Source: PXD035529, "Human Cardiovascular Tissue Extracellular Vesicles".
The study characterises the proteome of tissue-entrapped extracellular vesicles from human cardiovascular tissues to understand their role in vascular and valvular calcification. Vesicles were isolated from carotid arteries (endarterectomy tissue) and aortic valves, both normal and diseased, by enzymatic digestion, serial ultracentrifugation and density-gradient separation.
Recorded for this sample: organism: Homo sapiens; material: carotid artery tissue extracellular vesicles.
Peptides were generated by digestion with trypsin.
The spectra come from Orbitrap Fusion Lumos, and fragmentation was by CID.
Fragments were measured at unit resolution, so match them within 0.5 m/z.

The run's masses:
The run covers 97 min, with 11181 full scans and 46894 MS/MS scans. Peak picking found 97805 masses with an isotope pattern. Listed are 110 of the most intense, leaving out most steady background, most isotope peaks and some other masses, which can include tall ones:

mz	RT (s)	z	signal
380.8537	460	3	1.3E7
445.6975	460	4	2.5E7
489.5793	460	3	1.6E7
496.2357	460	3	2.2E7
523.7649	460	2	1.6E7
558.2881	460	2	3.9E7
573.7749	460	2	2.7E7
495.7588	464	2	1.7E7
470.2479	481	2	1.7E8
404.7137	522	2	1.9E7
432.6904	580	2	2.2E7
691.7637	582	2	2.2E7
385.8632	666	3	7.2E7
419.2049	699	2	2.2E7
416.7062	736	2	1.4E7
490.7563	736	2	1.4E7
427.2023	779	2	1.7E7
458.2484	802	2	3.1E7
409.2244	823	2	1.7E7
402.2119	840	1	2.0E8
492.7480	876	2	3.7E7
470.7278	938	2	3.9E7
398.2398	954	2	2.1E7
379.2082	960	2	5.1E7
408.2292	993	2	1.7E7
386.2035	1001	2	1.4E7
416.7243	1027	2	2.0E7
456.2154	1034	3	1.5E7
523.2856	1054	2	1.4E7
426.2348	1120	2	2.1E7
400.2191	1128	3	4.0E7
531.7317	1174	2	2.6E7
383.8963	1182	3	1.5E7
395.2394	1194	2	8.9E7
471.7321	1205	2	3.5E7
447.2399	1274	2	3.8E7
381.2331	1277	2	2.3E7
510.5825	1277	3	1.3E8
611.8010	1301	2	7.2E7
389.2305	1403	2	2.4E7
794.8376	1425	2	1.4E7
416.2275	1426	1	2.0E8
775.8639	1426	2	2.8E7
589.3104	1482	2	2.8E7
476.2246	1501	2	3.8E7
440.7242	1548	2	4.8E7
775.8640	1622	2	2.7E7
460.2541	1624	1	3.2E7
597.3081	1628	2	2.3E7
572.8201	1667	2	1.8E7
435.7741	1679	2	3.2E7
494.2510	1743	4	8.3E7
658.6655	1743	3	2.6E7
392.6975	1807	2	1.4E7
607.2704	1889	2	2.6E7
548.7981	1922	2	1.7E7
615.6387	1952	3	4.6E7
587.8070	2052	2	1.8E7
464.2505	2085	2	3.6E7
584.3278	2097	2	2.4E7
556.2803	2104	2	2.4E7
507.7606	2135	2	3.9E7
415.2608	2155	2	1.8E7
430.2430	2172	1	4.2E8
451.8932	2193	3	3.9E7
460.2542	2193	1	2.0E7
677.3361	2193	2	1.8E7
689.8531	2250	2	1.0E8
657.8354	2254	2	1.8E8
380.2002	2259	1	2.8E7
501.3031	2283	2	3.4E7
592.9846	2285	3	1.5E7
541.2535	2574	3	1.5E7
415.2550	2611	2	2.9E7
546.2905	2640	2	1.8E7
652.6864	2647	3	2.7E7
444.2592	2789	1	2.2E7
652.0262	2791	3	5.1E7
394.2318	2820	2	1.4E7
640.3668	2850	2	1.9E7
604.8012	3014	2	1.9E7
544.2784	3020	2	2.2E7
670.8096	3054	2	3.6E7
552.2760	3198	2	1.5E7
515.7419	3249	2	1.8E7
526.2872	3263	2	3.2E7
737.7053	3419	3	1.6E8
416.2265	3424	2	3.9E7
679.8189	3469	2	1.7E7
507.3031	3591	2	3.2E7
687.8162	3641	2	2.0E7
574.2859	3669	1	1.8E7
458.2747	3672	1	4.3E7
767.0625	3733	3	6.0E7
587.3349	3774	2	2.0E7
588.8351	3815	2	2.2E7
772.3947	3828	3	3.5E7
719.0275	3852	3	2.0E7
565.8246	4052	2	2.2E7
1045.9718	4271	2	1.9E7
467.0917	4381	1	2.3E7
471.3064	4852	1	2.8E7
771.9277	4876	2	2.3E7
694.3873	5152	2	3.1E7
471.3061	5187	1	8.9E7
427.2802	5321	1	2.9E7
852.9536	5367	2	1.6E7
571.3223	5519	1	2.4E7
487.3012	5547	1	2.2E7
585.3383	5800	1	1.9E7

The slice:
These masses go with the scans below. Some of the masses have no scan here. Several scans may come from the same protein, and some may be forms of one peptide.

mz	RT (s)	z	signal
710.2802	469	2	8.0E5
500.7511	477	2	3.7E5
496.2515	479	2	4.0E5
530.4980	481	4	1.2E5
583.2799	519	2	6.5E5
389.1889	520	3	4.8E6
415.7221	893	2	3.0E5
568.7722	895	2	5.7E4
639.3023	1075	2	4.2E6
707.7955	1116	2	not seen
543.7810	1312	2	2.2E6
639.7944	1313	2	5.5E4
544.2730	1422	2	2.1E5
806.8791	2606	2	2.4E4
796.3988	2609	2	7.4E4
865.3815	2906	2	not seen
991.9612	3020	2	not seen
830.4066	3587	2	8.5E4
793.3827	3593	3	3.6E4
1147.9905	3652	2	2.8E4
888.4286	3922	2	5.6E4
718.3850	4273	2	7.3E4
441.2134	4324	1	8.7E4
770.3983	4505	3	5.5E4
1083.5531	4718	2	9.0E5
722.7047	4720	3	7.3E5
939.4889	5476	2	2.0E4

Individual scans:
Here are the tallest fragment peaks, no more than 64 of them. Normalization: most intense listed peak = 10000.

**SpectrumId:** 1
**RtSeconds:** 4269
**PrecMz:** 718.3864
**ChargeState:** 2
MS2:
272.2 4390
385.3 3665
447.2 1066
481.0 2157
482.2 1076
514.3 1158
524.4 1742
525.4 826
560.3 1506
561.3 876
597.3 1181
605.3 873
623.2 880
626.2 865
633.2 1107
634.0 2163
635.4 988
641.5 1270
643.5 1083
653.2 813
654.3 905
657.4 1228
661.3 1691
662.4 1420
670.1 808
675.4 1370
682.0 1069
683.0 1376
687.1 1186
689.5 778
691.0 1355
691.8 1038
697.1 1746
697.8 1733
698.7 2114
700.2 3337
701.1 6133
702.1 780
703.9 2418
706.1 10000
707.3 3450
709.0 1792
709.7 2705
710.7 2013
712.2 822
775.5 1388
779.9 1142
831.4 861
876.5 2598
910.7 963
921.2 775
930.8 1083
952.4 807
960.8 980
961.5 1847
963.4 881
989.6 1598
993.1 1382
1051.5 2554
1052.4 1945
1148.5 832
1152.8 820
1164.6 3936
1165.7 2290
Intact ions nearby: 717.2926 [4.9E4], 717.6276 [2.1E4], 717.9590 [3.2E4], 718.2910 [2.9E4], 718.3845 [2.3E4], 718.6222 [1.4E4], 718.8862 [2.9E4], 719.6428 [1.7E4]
Annotation:
272.2,y2+
385.3,y3+
514.3,y4+
876.5,y7+
989.6,y8+
447.2,b4+
560.3,b5+
1051.5,b9+
1164.6,b10+
661.3,y5+ or b6+
775.5,y6+ or b7+
1052.4,b9+ M+1
1165.7,b10+ M+1
Matches:
1) VAIM(diox)ITNFELPR | very likely, 90%

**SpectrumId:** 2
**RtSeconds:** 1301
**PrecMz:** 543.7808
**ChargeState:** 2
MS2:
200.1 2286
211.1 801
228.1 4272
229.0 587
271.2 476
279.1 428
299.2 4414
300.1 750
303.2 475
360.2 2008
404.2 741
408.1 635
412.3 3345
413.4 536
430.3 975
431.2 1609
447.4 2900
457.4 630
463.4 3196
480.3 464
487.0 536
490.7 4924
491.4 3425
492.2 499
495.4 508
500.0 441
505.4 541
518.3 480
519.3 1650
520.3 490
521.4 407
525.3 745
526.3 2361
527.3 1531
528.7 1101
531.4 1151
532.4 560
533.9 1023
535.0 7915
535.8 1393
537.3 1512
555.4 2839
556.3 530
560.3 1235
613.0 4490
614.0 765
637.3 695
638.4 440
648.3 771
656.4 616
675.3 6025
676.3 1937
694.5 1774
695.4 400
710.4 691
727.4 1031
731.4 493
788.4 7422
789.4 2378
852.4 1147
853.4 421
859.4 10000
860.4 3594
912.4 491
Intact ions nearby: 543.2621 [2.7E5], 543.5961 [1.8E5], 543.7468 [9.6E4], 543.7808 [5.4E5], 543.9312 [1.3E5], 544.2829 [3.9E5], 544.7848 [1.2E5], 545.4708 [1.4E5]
Annotation:
303.2,y2+
360.2,y3+
431.2,y4+
560.3,y5+
675.3,y6+
788.4,y7+
859.4,y8+
430.3,y8++
228.1,b2+
299.2,b3+
412.3,b4+
527.3,b5+
656.4,b6+
727.4,b7+
912.4,b9+
211.1,b2-NH3+
710.4,b7-NH3+
200.1,a2+
271.2,a3+
535.0,p-H2O++
413.4,b4+ M+1
676.3,y6+ M+1
789.4,y7+ M+1
860.4,y8+ M+1
Matches:
1) NLALDEAGQR | near certain, 99%

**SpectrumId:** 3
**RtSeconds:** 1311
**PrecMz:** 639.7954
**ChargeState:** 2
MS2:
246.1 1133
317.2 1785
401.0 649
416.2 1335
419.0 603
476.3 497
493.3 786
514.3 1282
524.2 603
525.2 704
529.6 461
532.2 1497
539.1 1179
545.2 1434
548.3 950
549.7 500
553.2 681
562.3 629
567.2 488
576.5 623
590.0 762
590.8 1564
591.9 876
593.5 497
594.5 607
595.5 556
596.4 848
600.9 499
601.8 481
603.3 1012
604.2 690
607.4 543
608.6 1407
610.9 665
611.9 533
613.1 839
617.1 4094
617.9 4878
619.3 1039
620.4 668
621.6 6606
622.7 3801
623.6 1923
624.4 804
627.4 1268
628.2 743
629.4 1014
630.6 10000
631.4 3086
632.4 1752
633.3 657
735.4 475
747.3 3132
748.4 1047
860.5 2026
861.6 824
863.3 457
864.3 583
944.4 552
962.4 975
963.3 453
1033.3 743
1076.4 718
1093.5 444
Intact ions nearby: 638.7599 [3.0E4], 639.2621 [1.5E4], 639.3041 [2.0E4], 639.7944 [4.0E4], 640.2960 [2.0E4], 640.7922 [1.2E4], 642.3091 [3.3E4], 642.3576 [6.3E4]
Annotation:
246.1,y2+
317.2,y3+
416.2,y4+
545.2,y5+
632.4,y6+
747.3,y7+
860.5,y8+
596.4,y11++
419.0,b4+
532.2,b5+
863.3,b8+
962.4,b9+
401.0,b4-H2O+
514.3,b5-H2O+
944.4,b9-H2O+
619.3,a6+
630.6,p-H2O++
633.3,y6+ M+1
748.4,y7+ M+1
861.6,y8+ M+1
963.3,b9+ M+1
Matches:
1) SDSELN(deam)SEVAAR | near certain, 98%

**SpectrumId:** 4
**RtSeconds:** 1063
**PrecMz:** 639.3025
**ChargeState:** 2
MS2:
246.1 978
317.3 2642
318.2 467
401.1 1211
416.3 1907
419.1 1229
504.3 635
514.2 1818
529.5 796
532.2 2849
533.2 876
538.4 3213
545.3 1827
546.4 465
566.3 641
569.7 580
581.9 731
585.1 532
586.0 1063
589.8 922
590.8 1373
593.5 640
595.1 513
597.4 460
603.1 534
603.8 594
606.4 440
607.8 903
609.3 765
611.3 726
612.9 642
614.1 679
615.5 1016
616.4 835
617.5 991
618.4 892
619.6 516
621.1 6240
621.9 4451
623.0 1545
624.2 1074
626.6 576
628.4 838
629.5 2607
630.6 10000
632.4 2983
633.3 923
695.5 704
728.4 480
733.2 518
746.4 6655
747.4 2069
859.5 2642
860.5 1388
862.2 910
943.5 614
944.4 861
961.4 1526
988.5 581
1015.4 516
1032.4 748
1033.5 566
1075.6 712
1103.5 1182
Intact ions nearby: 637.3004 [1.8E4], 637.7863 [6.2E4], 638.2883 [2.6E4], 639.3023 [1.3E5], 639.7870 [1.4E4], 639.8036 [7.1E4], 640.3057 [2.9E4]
Against scan 3, this peptide measures about 0.99 Da lighter. Recurring here: that scan's b4+, b5+, y2+, y3+, y4+, y5+ and y6+.
Annotation:
246.1,y2+
317.3,y3+
416.3,y4+
545.3,y5+
632.4,y6+
746.4,y7+
859.5,y8+
988.5,y9+
1075.6,y10+
538.4,y10++
419.1,b4+
532.2,b5+
733.2,b7+
862.2,b8+
961.4,b9+
1032.4,b10+
1103.5,b11+
728.4,y7-H2O+
401.1,b4-H2O+
514.2,b5-H2O+
628.4,b6-H2O+
943.5,b9-H2O+
944.4,b9-NH3+
1015.4,b10-NH3+
504.3,a5+
630.6,p-H2O++
533.2,b5+ M+1
546.4,y5+ M+1
633.3,y6+ M+1
747.4,y7+ M+1
860.5,y8+ M+1
1033.5,b10+ M+1
Matches:
1) SDSELNSEVAAR | near certain, 99%

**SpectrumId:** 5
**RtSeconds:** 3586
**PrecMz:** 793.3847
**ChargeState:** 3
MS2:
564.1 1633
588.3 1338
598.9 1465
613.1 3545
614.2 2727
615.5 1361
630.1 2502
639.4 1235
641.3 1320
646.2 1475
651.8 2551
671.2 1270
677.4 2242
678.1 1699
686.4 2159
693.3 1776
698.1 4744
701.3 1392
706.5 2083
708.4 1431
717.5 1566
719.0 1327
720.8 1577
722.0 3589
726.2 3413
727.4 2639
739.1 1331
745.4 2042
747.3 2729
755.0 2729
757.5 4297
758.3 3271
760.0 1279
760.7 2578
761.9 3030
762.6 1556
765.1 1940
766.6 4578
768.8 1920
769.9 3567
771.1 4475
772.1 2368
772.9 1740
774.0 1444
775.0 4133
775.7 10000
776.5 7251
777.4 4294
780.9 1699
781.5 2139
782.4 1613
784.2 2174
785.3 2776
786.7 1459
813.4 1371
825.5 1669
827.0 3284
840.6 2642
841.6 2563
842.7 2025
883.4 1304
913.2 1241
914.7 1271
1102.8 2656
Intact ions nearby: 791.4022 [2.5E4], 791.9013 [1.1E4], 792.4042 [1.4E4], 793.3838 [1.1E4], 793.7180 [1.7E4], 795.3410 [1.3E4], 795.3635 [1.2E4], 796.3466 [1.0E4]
Annotation:
613.1,y4+
726.2,y5+
825.5,y6+
598.9,b10++
720.8,b12++
827.0,b14++
1102.8,b18++
Matches:
1) IPIHNEDITYDELVLM(ox)M(diox)QR | toss-up, 40%

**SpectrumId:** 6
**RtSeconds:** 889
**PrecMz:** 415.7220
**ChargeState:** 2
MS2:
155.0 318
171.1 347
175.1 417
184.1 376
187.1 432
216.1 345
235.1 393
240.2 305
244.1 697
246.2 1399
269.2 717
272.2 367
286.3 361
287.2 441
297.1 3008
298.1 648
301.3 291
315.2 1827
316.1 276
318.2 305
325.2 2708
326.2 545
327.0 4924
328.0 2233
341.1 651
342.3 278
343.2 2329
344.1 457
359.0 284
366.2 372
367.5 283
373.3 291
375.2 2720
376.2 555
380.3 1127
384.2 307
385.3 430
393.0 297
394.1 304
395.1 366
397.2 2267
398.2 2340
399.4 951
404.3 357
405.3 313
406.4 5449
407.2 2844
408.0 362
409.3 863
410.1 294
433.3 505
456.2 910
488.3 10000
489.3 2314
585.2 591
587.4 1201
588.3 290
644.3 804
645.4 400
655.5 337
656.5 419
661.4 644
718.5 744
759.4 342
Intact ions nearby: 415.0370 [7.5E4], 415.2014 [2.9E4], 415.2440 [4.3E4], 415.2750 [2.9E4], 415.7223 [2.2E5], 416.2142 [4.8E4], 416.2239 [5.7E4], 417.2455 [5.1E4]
Annotation:
175.1,y1+
246.2,y2+
375.2,y3+
488.3,y4+
272.2,b3+
343.2,b4+
456.2,b5+
656.5,b7+
325.2,b4-H2O+
244.1,a3+
406.4,p-H2O++
376.2,y3+ M+1
489.3,y4+ M+1
Matches:
1) EAAAIEAR | very likely, 95%

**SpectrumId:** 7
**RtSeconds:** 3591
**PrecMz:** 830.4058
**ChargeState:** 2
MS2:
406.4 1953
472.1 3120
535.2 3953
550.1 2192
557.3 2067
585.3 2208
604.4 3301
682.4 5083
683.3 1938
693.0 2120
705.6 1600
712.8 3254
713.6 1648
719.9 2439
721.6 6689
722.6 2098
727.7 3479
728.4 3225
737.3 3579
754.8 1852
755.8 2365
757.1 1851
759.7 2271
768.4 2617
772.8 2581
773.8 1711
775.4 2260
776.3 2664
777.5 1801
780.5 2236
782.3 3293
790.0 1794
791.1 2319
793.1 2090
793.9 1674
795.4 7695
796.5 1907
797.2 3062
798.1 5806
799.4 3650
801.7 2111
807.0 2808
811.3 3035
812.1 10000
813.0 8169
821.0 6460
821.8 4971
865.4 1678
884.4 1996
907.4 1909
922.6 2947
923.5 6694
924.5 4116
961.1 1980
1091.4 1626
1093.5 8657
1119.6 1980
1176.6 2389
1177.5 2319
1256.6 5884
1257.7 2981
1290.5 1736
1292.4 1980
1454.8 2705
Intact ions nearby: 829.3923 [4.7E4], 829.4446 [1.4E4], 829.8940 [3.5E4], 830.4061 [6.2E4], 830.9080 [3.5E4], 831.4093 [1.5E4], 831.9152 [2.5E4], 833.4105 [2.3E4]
Annotation:
406.4,y4+
535.2,y5+
682.4,y6+
795.4,y7+
923.5,y8+
1093.5,y10+
1256.6,y11+
693.0,y12++
721.6,y13++
757.1,y14++
737.3,b7+
865.4,b8+
683.3,y6+ M+1
796.5,y7+ M+1
924.5,y8+ M+1
1257.7,y11+ M+1
Matches:
1) FAGQM(diox)GIQLFETSAK | very likely, 90%

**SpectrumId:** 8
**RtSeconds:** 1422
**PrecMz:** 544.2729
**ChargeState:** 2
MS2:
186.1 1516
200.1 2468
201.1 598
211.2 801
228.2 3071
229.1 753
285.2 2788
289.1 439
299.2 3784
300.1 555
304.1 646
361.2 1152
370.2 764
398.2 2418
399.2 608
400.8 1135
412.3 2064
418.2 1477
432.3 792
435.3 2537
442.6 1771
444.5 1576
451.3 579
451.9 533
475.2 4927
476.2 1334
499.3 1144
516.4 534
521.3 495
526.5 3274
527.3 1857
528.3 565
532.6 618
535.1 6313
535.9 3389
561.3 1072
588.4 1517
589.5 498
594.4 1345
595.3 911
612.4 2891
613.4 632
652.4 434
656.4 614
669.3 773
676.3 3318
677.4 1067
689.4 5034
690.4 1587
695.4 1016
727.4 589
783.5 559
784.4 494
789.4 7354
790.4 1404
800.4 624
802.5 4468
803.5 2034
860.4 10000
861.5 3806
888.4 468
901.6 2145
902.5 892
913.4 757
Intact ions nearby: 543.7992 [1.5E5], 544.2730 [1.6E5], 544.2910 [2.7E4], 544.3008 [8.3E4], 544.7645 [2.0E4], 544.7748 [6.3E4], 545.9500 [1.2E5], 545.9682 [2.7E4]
Compared with scan 2, this peptide measures about 0.98 Da heavier. Shared peaks include scan 2's b2+, b3+, b4+, b5+, b6+ and b7+.
Annotation:
304.1,y2+
361.2,y3+
432.3,y4+
561.3,y5+
676.3,y6+
789.4,y7+
860.4,y8+
228.2,b2+
299.2,b3+
412.3,b4+
527.3,b5+
656.4,b6+
727.4,b7+
784.4,b8+
913.4,b9+
211.2,b2-NH3+
200.1,a2+
499.3,a5+
535.1,p-H2O++
528.3,b5+ M+1
677.4,y6+ M+1
790.4,y7+ M+1
861.5,y8+ M+1
Matches:
1) NLALDEAGQ(deam)R | near certain, 99%

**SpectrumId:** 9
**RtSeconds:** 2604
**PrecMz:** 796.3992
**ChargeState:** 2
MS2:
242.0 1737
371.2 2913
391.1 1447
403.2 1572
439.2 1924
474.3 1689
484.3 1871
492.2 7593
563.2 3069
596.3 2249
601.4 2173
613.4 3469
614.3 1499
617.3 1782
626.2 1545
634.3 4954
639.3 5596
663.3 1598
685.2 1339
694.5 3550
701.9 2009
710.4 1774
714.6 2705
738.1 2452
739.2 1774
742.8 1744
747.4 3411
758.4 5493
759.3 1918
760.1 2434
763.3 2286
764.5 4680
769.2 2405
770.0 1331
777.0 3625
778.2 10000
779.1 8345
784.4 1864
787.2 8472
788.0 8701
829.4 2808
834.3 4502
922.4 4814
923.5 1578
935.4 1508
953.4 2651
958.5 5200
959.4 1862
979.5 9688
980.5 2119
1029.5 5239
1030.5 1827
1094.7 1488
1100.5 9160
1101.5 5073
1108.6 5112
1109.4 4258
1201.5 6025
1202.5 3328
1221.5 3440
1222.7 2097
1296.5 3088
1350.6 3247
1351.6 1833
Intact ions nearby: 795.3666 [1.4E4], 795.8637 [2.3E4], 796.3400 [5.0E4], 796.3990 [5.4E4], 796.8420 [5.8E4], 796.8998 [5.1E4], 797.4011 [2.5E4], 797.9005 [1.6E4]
Annotation:
439.2,y3+
639.3,y5+
922.4,y8+
979.5,y9+
1108.6,y10+
1221.5,y11+
1350.6,y12+
242.0,b2+
371.2,b3+
484.3,b4+
613.4,b5+
953.4,b9+
596.3,b5-NH3+
935.4,b9-H2O+
787.2,p-H2O++
614.3,b5+ M+1
923.5,y8+ M+1
980.5,y9+ M+1
1109.4,y10+ M+1
1222.7,y11+ M+1
1351.6,y12+ M+1
Matches:
1) LQEIEGPSVSIM(diox)EK | very likely, 90%

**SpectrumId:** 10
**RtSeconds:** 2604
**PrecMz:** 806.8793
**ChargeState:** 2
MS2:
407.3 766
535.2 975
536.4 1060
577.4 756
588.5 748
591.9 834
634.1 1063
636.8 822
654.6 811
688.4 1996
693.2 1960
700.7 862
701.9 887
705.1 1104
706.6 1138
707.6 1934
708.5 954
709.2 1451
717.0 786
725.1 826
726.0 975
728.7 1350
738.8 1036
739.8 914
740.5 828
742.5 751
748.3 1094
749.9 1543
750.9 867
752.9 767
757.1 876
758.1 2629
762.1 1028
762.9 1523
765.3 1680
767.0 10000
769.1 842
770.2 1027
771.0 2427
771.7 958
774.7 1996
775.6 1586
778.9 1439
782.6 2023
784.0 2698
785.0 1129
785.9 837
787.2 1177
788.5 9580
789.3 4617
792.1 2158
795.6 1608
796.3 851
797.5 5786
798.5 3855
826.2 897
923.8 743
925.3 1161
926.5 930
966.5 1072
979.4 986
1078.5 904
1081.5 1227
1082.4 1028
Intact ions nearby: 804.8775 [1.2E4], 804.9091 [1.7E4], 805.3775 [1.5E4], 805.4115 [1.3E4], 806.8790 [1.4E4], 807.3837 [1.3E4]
Annotation:
535.2,y5+
797.5,y7+
925.3,y8+
1081.5,y10+
688.4,b6+
979.4,b8+
1078.5,b9+
798.5,y7+ M+1
1082.4,y10+ M+1
Matches:
1) AEEW(ox)GVQYVETSAK | toss-up, 60%

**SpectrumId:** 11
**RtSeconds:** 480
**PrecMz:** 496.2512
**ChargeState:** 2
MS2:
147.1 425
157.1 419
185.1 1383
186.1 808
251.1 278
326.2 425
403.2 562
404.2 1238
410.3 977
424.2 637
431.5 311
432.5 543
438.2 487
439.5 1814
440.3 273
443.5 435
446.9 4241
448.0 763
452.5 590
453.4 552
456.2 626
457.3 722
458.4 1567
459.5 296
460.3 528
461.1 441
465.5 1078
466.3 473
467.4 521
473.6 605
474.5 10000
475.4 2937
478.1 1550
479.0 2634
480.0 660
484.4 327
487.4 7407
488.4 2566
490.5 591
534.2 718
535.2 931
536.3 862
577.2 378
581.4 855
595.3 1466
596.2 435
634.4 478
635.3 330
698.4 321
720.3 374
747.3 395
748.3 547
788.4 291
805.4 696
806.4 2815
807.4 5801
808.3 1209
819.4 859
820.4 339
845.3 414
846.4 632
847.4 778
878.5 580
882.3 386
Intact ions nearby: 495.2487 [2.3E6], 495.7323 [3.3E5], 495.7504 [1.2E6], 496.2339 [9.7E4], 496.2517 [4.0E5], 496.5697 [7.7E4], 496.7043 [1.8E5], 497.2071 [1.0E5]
Annotation:
147.1,y1+
534.2,y4+
807.4,y7+
404.2,y7++
185.1,b2+
458.4,b5+
845.3,b8+
698.4,b7-H2O+
157.1,a2+
487.4,p-H2O++
459.5,b5+ M+1
808.3,y7+ M+1
Matches:
1) ALATTEEEK | very likely, 95%

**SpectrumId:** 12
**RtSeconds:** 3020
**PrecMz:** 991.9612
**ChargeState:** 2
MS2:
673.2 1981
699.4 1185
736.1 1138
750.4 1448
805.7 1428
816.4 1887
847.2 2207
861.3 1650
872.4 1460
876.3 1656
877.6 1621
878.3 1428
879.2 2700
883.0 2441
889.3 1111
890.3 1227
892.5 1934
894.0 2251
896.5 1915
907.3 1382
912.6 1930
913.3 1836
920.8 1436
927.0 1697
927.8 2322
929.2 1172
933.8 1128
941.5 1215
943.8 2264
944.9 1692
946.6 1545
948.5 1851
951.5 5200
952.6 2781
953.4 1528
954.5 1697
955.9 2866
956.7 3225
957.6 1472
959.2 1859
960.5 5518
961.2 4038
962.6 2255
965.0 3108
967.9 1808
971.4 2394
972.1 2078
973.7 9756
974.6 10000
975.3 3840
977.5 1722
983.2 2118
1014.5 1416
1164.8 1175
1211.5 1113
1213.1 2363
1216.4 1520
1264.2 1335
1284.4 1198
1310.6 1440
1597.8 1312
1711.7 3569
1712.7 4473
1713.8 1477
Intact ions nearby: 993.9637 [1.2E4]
Annotation:
750.4,y6+
878.3,y7+
977.5,y8+
1211.5,y10+
1310.6,y11+
1711.7,y15+
673.2,b7+
861.3,y7-NH3+
983.2,p-H2O++
1712.7,y15+ M+1
Matches:
1) IGTDGTQVAM(diox)VQFTDDPR | toss-up, 40%

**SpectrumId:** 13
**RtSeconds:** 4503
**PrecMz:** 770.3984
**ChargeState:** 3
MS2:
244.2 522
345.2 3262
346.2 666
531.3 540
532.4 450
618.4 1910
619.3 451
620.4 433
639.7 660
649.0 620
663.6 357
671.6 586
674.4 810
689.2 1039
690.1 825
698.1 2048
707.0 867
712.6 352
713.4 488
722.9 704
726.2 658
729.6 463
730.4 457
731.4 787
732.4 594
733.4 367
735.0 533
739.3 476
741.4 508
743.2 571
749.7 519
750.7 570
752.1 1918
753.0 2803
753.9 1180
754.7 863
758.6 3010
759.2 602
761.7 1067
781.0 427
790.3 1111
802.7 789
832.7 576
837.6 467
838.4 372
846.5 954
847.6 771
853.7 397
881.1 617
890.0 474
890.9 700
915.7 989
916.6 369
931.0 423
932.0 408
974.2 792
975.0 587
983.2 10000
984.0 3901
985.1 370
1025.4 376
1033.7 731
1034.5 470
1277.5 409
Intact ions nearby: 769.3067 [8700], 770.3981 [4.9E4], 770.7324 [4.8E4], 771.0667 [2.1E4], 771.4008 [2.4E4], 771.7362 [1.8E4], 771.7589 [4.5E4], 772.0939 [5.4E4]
Annotation:
244.2,y2+
345.2,y3+
531.3,y5+
618.4,y6+
731.4,y7+
915.7,y9+
698.1,b14++
790.3,b16++
846.5,b17++
890.0,b18++
983.2,b20++
1033.7,b21++
1277.5,b13-H2O+
689.2,b14-H2O++ or b14-NH3++
619.3,y6+ M+1
916.6,y9+ M+1
Matches:
1) EGANPGFHEAIGDVLALSVSTPK | very likely, 90%

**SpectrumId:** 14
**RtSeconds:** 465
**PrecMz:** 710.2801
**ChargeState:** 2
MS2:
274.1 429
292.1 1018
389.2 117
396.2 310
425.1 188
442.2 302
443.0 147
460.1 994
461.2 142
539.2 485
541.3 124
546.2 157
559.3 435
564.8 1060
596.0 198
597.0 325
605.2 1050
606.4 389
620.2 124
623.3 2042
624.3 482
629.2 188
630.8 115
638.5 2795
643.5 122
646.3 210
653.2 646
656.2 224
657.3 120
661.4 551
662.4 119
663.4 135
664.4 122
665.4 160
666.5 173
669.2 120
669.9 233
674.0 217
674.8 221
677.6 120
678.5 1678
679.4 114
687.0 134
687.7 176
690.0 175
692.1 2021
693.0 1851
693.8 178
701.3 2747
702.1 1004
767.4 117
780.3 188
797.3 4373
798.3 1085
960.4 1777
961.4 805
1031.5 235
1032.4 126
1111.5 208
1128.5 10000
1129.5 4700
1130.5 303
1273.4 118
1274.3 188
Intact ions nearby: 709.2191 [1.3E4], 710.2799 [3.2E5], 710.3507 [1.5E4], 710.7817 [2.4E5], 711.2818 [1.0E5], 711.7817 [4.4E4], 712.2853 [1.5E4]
Annotation:
539.2,y4+
653.2,y5+
797.3,y7+
960.4,y8+
1031.5,y9+
1128.5,y10+
564.8,y10++
638.5,y11++
292.1,b3+
460.1,b5+
623.3,b6+
1111.5,y10-NH3+
274.1,b3-H2O+
442.2,b5-H2O+
605.2,b6-H2O+
701.3,p-H2O++
461.2,b5+ M+1
606.4,b6-H2O+ M+1
624.3,b6+ M+1
798.3,y7+ M+1
961.4,y8+ M+1
1032.4,y9+ M+1
1129.5,y10+ M+1
Matches:
1) GSM(ox)PAYSGNNM(diox)DK | very likely, 90%

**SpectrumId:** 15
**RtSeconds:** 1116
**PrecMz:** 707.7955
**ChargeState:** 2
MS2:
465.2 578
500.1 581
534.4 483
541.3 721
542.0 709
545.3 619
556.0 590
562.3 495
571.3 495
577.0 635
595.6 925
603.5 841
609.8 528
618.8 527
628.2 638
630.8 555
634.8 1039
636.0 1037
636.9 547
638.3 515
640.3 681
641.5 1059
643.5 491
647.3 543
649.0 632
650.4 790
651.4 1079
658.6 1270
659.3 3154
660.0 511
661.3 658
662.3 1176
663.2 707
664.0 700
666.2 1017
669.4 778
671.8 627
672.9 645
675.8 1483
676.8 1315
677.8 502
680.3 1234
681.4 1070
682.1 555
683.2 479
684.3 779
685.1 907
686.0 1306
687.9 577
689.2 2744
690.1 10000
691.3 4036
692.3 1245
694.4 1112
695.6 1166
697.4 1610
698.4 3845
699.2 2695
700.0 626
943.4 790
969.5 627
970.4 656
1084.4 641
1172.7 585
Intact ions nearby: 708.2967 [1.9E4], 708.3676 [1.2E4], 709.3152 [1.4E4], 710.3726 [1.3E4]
Annotation:
969.5,y7+
1084.4,y8+
562.3,y4-H2O+
698.4,p-H2O++
Matches:
1) GSVSDEEMM(diox)ELR | long shot, 25%
2) GSVSDEEM(diox)MELR | long shot, 10%

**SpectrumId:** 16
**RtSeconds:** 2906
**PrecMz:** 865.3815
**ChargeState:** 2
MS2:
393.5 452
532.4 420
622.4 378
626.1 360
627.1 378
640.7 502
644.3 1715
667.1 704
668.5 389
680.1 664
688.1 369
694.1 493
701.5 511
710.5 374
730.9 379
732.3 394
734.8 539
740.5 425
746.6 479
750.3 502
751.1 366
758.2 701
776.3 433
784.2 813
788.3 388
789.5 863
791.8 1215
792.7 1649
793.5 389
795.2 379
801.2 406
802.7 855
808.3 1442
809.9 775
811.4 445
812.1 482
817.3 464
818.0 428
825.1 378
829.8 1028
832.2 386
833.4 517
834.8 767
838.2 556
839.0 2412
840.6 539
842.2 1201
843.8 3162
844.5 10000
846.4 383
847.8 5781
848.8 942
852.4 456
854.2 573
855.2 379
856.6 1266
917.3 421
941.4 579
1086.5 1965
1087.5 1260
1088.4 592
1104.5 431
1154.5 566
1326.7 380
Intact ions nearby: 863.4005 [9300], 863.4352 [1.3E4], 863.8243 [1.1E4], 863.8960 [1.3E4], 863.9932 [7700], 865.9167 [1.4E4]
Annotation: -
Matches: no confident match

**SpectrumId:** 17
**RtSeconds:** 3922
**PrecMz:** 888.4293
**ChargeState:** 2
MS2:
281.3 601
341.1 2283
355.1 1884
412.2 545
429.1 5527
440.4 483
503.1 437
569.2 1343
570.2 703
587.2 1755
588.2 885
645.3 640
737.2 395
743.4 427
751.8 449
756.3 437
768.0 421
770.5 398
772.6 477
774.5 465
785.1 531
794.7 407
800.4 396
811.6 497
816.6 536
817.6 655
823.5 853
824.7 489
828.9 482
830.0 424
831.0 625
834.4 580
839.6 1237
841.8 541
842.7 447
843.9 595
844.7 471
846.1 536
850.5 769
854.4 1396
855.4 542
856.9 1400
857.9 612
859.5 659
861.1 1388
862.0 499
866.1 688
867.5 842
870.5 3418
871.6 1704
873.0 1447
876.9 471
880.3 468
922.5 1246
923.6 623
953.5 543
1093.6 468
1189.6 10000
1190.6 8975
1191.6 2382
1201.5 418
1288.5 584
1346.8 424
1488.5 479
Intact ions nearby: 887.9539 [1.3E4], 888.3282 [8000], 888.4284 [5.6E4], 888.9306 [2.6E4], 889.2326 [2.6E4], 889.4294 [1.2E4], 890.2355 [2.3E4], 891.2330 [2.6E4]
Annotation:
823.5,y7+
922.5,y8+
1189.6,y11+
587.2,b6+
854.4,b9+
953.5,b10+
569.2,b6-H2O+
737.2,b8-H2O+
588.2,b6+ M+1
824.7,y7+ M+1
855.4,b9+ M+1
923.6,y8+ M+1
1190.6,y11+ M+1
Matches:
1) GDEEGVPAVVIDM(diox)SGLR | long shot, 35%

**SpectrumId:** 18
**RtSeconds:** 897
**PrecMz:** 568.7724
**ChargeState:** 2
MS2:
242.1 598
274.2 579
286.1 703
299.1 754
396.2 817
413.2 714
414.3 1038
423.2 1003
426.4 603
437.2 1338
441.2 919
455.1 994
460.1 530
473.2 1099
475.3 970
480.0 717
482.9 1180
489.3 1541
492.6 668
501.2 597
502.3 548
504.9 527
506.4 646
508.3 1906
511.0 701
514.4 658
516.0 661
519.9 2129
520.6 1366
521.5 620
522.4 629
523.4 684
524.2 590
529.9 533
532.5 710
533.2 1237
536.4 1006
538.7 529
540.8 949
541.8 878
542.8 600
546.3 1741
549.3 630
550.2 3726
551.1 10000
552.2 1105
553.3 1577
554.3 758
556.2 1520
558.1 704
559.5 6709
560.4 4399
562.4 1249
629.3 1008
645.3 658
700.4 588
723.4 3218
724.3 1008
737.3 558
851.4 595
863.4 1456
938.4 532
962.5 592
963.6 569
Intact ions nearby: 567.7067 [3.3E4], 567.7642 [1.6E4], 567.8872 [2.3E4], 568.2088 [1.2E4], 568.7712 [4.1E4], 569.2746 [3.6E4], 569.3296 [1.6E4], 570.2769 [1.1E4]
Annotation:
274.2,y2+
437.2,y3+
508.3,y4+
723.4,y6+
851.4,y7+
482.9,y8++
286.1,b3+
414.3,b4+
501.2,b5+
629.3,b6+
700.4,b7+
863.4,b8+
962.5,b9+
396.2,b4-H2O+
559.5,p-H2O++
724.3,y6+ M+1
Matches:
1) GDLQSQAM(diox)VR | very likely, 90%

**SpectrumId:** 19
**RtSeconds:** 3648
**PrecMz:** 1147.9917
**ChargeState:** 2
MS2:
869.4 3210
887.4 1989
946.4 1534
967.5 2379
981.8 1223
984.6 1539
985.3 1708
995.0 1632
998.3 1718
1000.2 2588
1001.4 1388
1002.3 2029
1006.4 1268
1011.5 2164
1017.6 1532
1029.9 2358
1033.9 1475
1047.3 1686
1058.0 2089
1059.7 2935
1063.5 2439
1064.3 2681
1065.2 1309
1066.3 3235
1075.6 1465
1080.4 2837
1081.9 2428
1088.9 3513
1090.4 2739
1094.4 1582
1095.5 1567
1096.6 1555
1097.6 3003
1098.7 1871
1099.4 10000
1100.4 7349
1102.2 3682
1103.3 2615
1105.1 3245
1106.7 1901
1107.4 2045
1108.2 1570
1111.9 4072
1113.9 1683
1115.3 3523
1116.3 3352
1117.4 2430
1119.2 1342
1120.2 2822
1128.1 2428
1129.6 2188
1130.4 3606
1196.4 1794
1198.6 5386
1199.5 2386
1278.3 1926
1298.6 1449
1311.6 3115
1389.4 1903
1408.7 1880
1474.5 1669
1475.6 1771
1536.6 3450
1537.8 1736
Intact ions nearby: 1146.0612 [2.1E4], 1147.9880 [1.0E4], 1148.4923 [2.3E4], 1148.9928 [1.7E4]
Annotation:
869.4,y7+
998.3,y8+
1099.4,y9+
1198.6,y10+
1311.6,y11+
1474.5,y12+
1080.4,b9-NH3+
1408.7,b12-H2O+
1100.4,y9+ M+1
1199.5,y10+ M+1
1475.6,y12+ M+1
Matches:
1) NNSDQM(diox)VYIVTEDTDDFTR | toss-up, 40%

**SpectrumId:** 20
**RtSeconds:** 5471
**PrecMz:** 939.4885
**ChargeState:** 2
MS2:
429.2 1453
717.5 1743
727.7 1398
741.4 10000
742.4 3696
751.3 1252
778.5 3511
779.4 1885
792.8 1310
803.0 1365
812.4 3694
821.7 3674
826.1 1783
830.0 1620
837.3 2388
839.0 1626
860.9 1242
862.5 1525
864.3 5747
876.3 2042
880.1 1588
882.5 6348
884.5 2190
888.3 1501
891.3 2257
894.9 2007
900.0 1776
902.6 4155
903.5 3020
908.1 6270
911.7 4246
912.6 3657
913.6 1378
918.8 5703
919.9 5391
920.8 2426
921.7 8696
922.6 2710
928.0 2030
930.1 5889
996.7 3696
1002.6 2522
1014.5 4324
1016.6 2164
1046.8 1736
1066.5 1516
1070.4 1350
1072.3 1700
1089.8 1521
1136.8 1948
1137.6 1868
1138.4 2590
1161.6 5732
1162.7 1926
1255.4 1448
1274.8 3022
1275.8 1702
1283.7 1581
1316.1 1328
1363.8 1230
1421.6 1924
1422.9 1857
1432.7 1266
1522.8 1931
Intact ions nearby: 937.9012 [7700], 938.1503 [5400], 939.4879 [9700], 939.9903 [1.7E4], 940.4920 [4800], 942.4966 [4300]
Annotation:
741.4,y7+
812.4,y8+
1014.5,y9+
1161.6,y10+
1274.8,y11+
717.5,b6+
864.3,b7+
1066.5,b8+
1363.8,b11+
1432.7,b12-H2O+
429.2,a4+
742.4,y7+ M+1
1162.7,y10+ M+1
1275.8,y11+ M+1
Matches:
1) EDLVFIFW(ox)APESAPLK | toss-up, 40%

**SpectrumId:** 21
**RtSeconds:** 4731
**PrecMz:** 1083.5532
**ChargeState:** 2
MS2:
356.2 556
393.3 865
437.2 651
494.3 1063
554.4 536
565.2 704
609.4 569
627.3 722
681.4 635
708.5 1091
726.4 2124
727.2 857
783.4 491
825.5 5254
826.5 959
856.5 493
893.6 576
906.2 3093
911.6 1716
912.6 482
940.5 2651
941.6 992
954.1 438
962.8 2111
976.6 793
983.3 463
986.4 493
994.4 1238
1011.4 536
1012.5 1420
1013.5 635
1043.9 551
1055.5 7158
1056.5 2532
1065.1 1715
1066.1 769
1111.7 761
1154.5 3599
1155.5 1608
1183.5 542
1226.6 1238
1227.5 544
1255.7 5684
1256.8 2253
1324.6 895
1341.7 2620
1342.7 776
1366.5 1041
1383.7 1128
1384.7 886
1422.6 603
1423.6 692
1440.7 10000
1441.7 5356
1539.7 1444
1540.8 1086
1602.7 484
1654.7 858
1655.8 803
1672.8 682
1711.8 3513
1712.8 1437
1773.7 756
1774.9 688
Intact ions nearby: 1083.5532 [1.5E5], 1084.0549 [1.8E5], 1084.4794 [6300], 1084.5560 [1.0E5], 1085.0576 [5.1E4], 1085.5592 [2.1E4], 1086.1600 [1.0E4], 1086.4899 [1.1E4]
Annotation:
393.3,y3+
565.2,y5+
825.5,y7+
940.5,y8+
1055.5,y9+
1154.5,y10+
1255.7,y11+
1383.7,y12+
1440.7,y13+
1539.7,y14+
1711.8,y16+
856.5,y16++
906.2,y17++
962.8,y18++
356.2,b3+
627.3,b6+
726.4,b7+
783.4,b8+
911.6,b9+
1012.5,b10+
1111.7,b11+
1226.6,b12+
1341.7,b13+
1672.8,b16+
1773.7,b17+
1422.6,y13-H2O+
1423.6,y13-NH3+
437.2,b4-H2O+
609.4,b6-H2O+
708.5,b7-H2O+
893.6,b9-H2O+
1324.6,b13-NH3+
494.3,y4+ or b5-H2O+
1654.7,y15+ or b16-H2O+
826.5,y7+ M+1
912.6,b9+ M+1
941.6,y8+ M+1
1013.5,b10+ M+1
1056.5,y9+ M+1
1155.5,y10+ M+1
1227.5,b12+ M+1
1256.8,y11+ M+1
1342.7,b13+ M+1
1384.7,y12+ M+1
1441.7,y13+ M+1
1540.8,y14+ M+1
1712.8,y16+ M+1
1774.9,b17+ M+1
Matches:
1) EILVGDVGQTVDDPYATFVK | near certain, 99%

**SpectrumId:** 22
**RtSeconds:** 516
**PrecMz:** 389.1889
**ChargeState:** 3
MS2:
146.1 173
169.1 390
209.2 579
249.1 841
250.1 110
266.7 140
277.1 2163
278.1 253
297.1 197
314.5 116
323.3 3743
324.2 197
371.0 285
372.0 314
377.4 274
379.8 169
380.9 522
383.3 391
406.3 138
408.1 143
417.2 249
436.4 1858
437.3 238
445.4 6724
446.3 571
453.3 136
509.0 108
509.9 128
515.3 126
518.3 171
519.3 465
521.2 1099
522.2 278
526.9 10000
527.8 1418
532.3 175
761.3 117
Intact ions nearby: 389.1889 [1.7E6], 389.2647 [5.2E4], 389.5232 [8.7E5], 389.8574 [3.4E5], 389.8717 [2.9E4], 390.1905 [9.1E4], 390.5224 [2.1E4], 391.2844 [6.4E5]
Annotation:
417.2,y3+
209.2,y3++
323.3,y5++
380.9,y6++
445.4,y7++
526.9,y8++
277.1,b2+
521.2,b4+
436.4,y7-H2O++
249.1,a2+
383.3,p-H2O+++
522.2,b4+ M+1
Matches:
1) LM(diox)EDLDRNK | very likely, 90%

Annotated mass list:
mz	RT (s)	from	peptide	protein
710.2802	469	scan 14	GSM(ox)PAYSGNNM(diox)DK	CYBRD1
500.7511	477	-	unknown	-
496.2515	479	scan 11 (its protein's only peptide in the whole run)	ALATTEEEK	CFAP54 (rests on one peptide)
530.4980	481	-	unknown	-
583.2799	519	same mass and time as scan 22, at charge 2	LM(diox)EDLDRNK	S100A6
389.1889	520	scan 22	LM(diox)EDLDRNK	S100A6
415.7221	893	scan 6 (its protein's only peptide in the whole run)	EAAAIEAR	RIBC1 (rests on one peptide)
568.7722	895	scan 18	GDLQSQAM(diox)VR	COL14A1
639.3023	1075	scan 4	SDSELNSEVAAR	CYBRD1
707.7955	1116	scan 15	GSVSDEEMM(diox)ELR (only a guess)	LCP1, if the peptide is right
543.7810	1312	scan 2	NLALDEAGQR	CYBRD1
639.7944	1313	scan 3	SDSELN(deam)SEVAAR	CYBRD1
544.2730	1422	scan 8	NLALDEAGQ(deam)R	CYBRD1
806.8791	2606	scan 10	AEEW(ox)GVQYVETSAK (uncertain)	RALB, if the peptide is right
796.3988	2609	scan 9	LQEIEGPSVSIM(diox)EK	COL14A1
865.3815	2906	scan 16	unknown	-
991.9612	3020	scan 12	IGTDGTQVAM(diox)VQFTDDPR (only a guess)	COL14A1, if the peptide is right
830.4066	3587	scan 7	FAGQM(diox)GIQLFETSAK	RAB35
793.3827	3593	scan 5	IPIHNEDITYDELVLM(ox)M(diox)QR (only a guess)	TFG, if the peptide is right
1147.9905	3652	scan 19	NNSDQM(diox)VYIVTEDTDDFTR (only a guess)	PLSCR4, if the peptide is right
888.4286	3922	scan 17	GDEEGVPAVVIDM(diox)SGLR (only a guess)	LCP1, if the peptide is right
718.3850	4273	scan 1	VAIM(diox)ITNFELPR	ANO6
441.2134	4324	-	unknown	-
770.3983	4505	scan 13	EGANPGFHEAIGDVLALSVSTPK	ACE
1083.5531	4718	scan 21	EILVGDVGQTVDDPYATFVK	CFL1
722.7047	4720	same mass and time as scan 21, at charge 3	EILVGDVGQTVDDPYATFVK	CFL1
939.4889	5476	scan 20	EDLVFIFW(ox)APESAPLK (only a guess)	CFL1 (or a close relative), if the peptide is right

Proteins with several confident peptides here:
- Scans 2, 3, 4, 8 and 14: 3 peptides of Plasma membrane ascorbate-dependent reductase CYBRD1 (CYBRD1, Q53TN4). These scans cover residues 247-271 and 274-283 of its 286 residues.
- Scans 9 and 18: 2 peptides of Collagen alpha-1(XIV) chain (COL14A1, Q05707). These scans cover residues 991-1004 and 1608-1617 of its 1796 residues. Scan 12 may belong here too.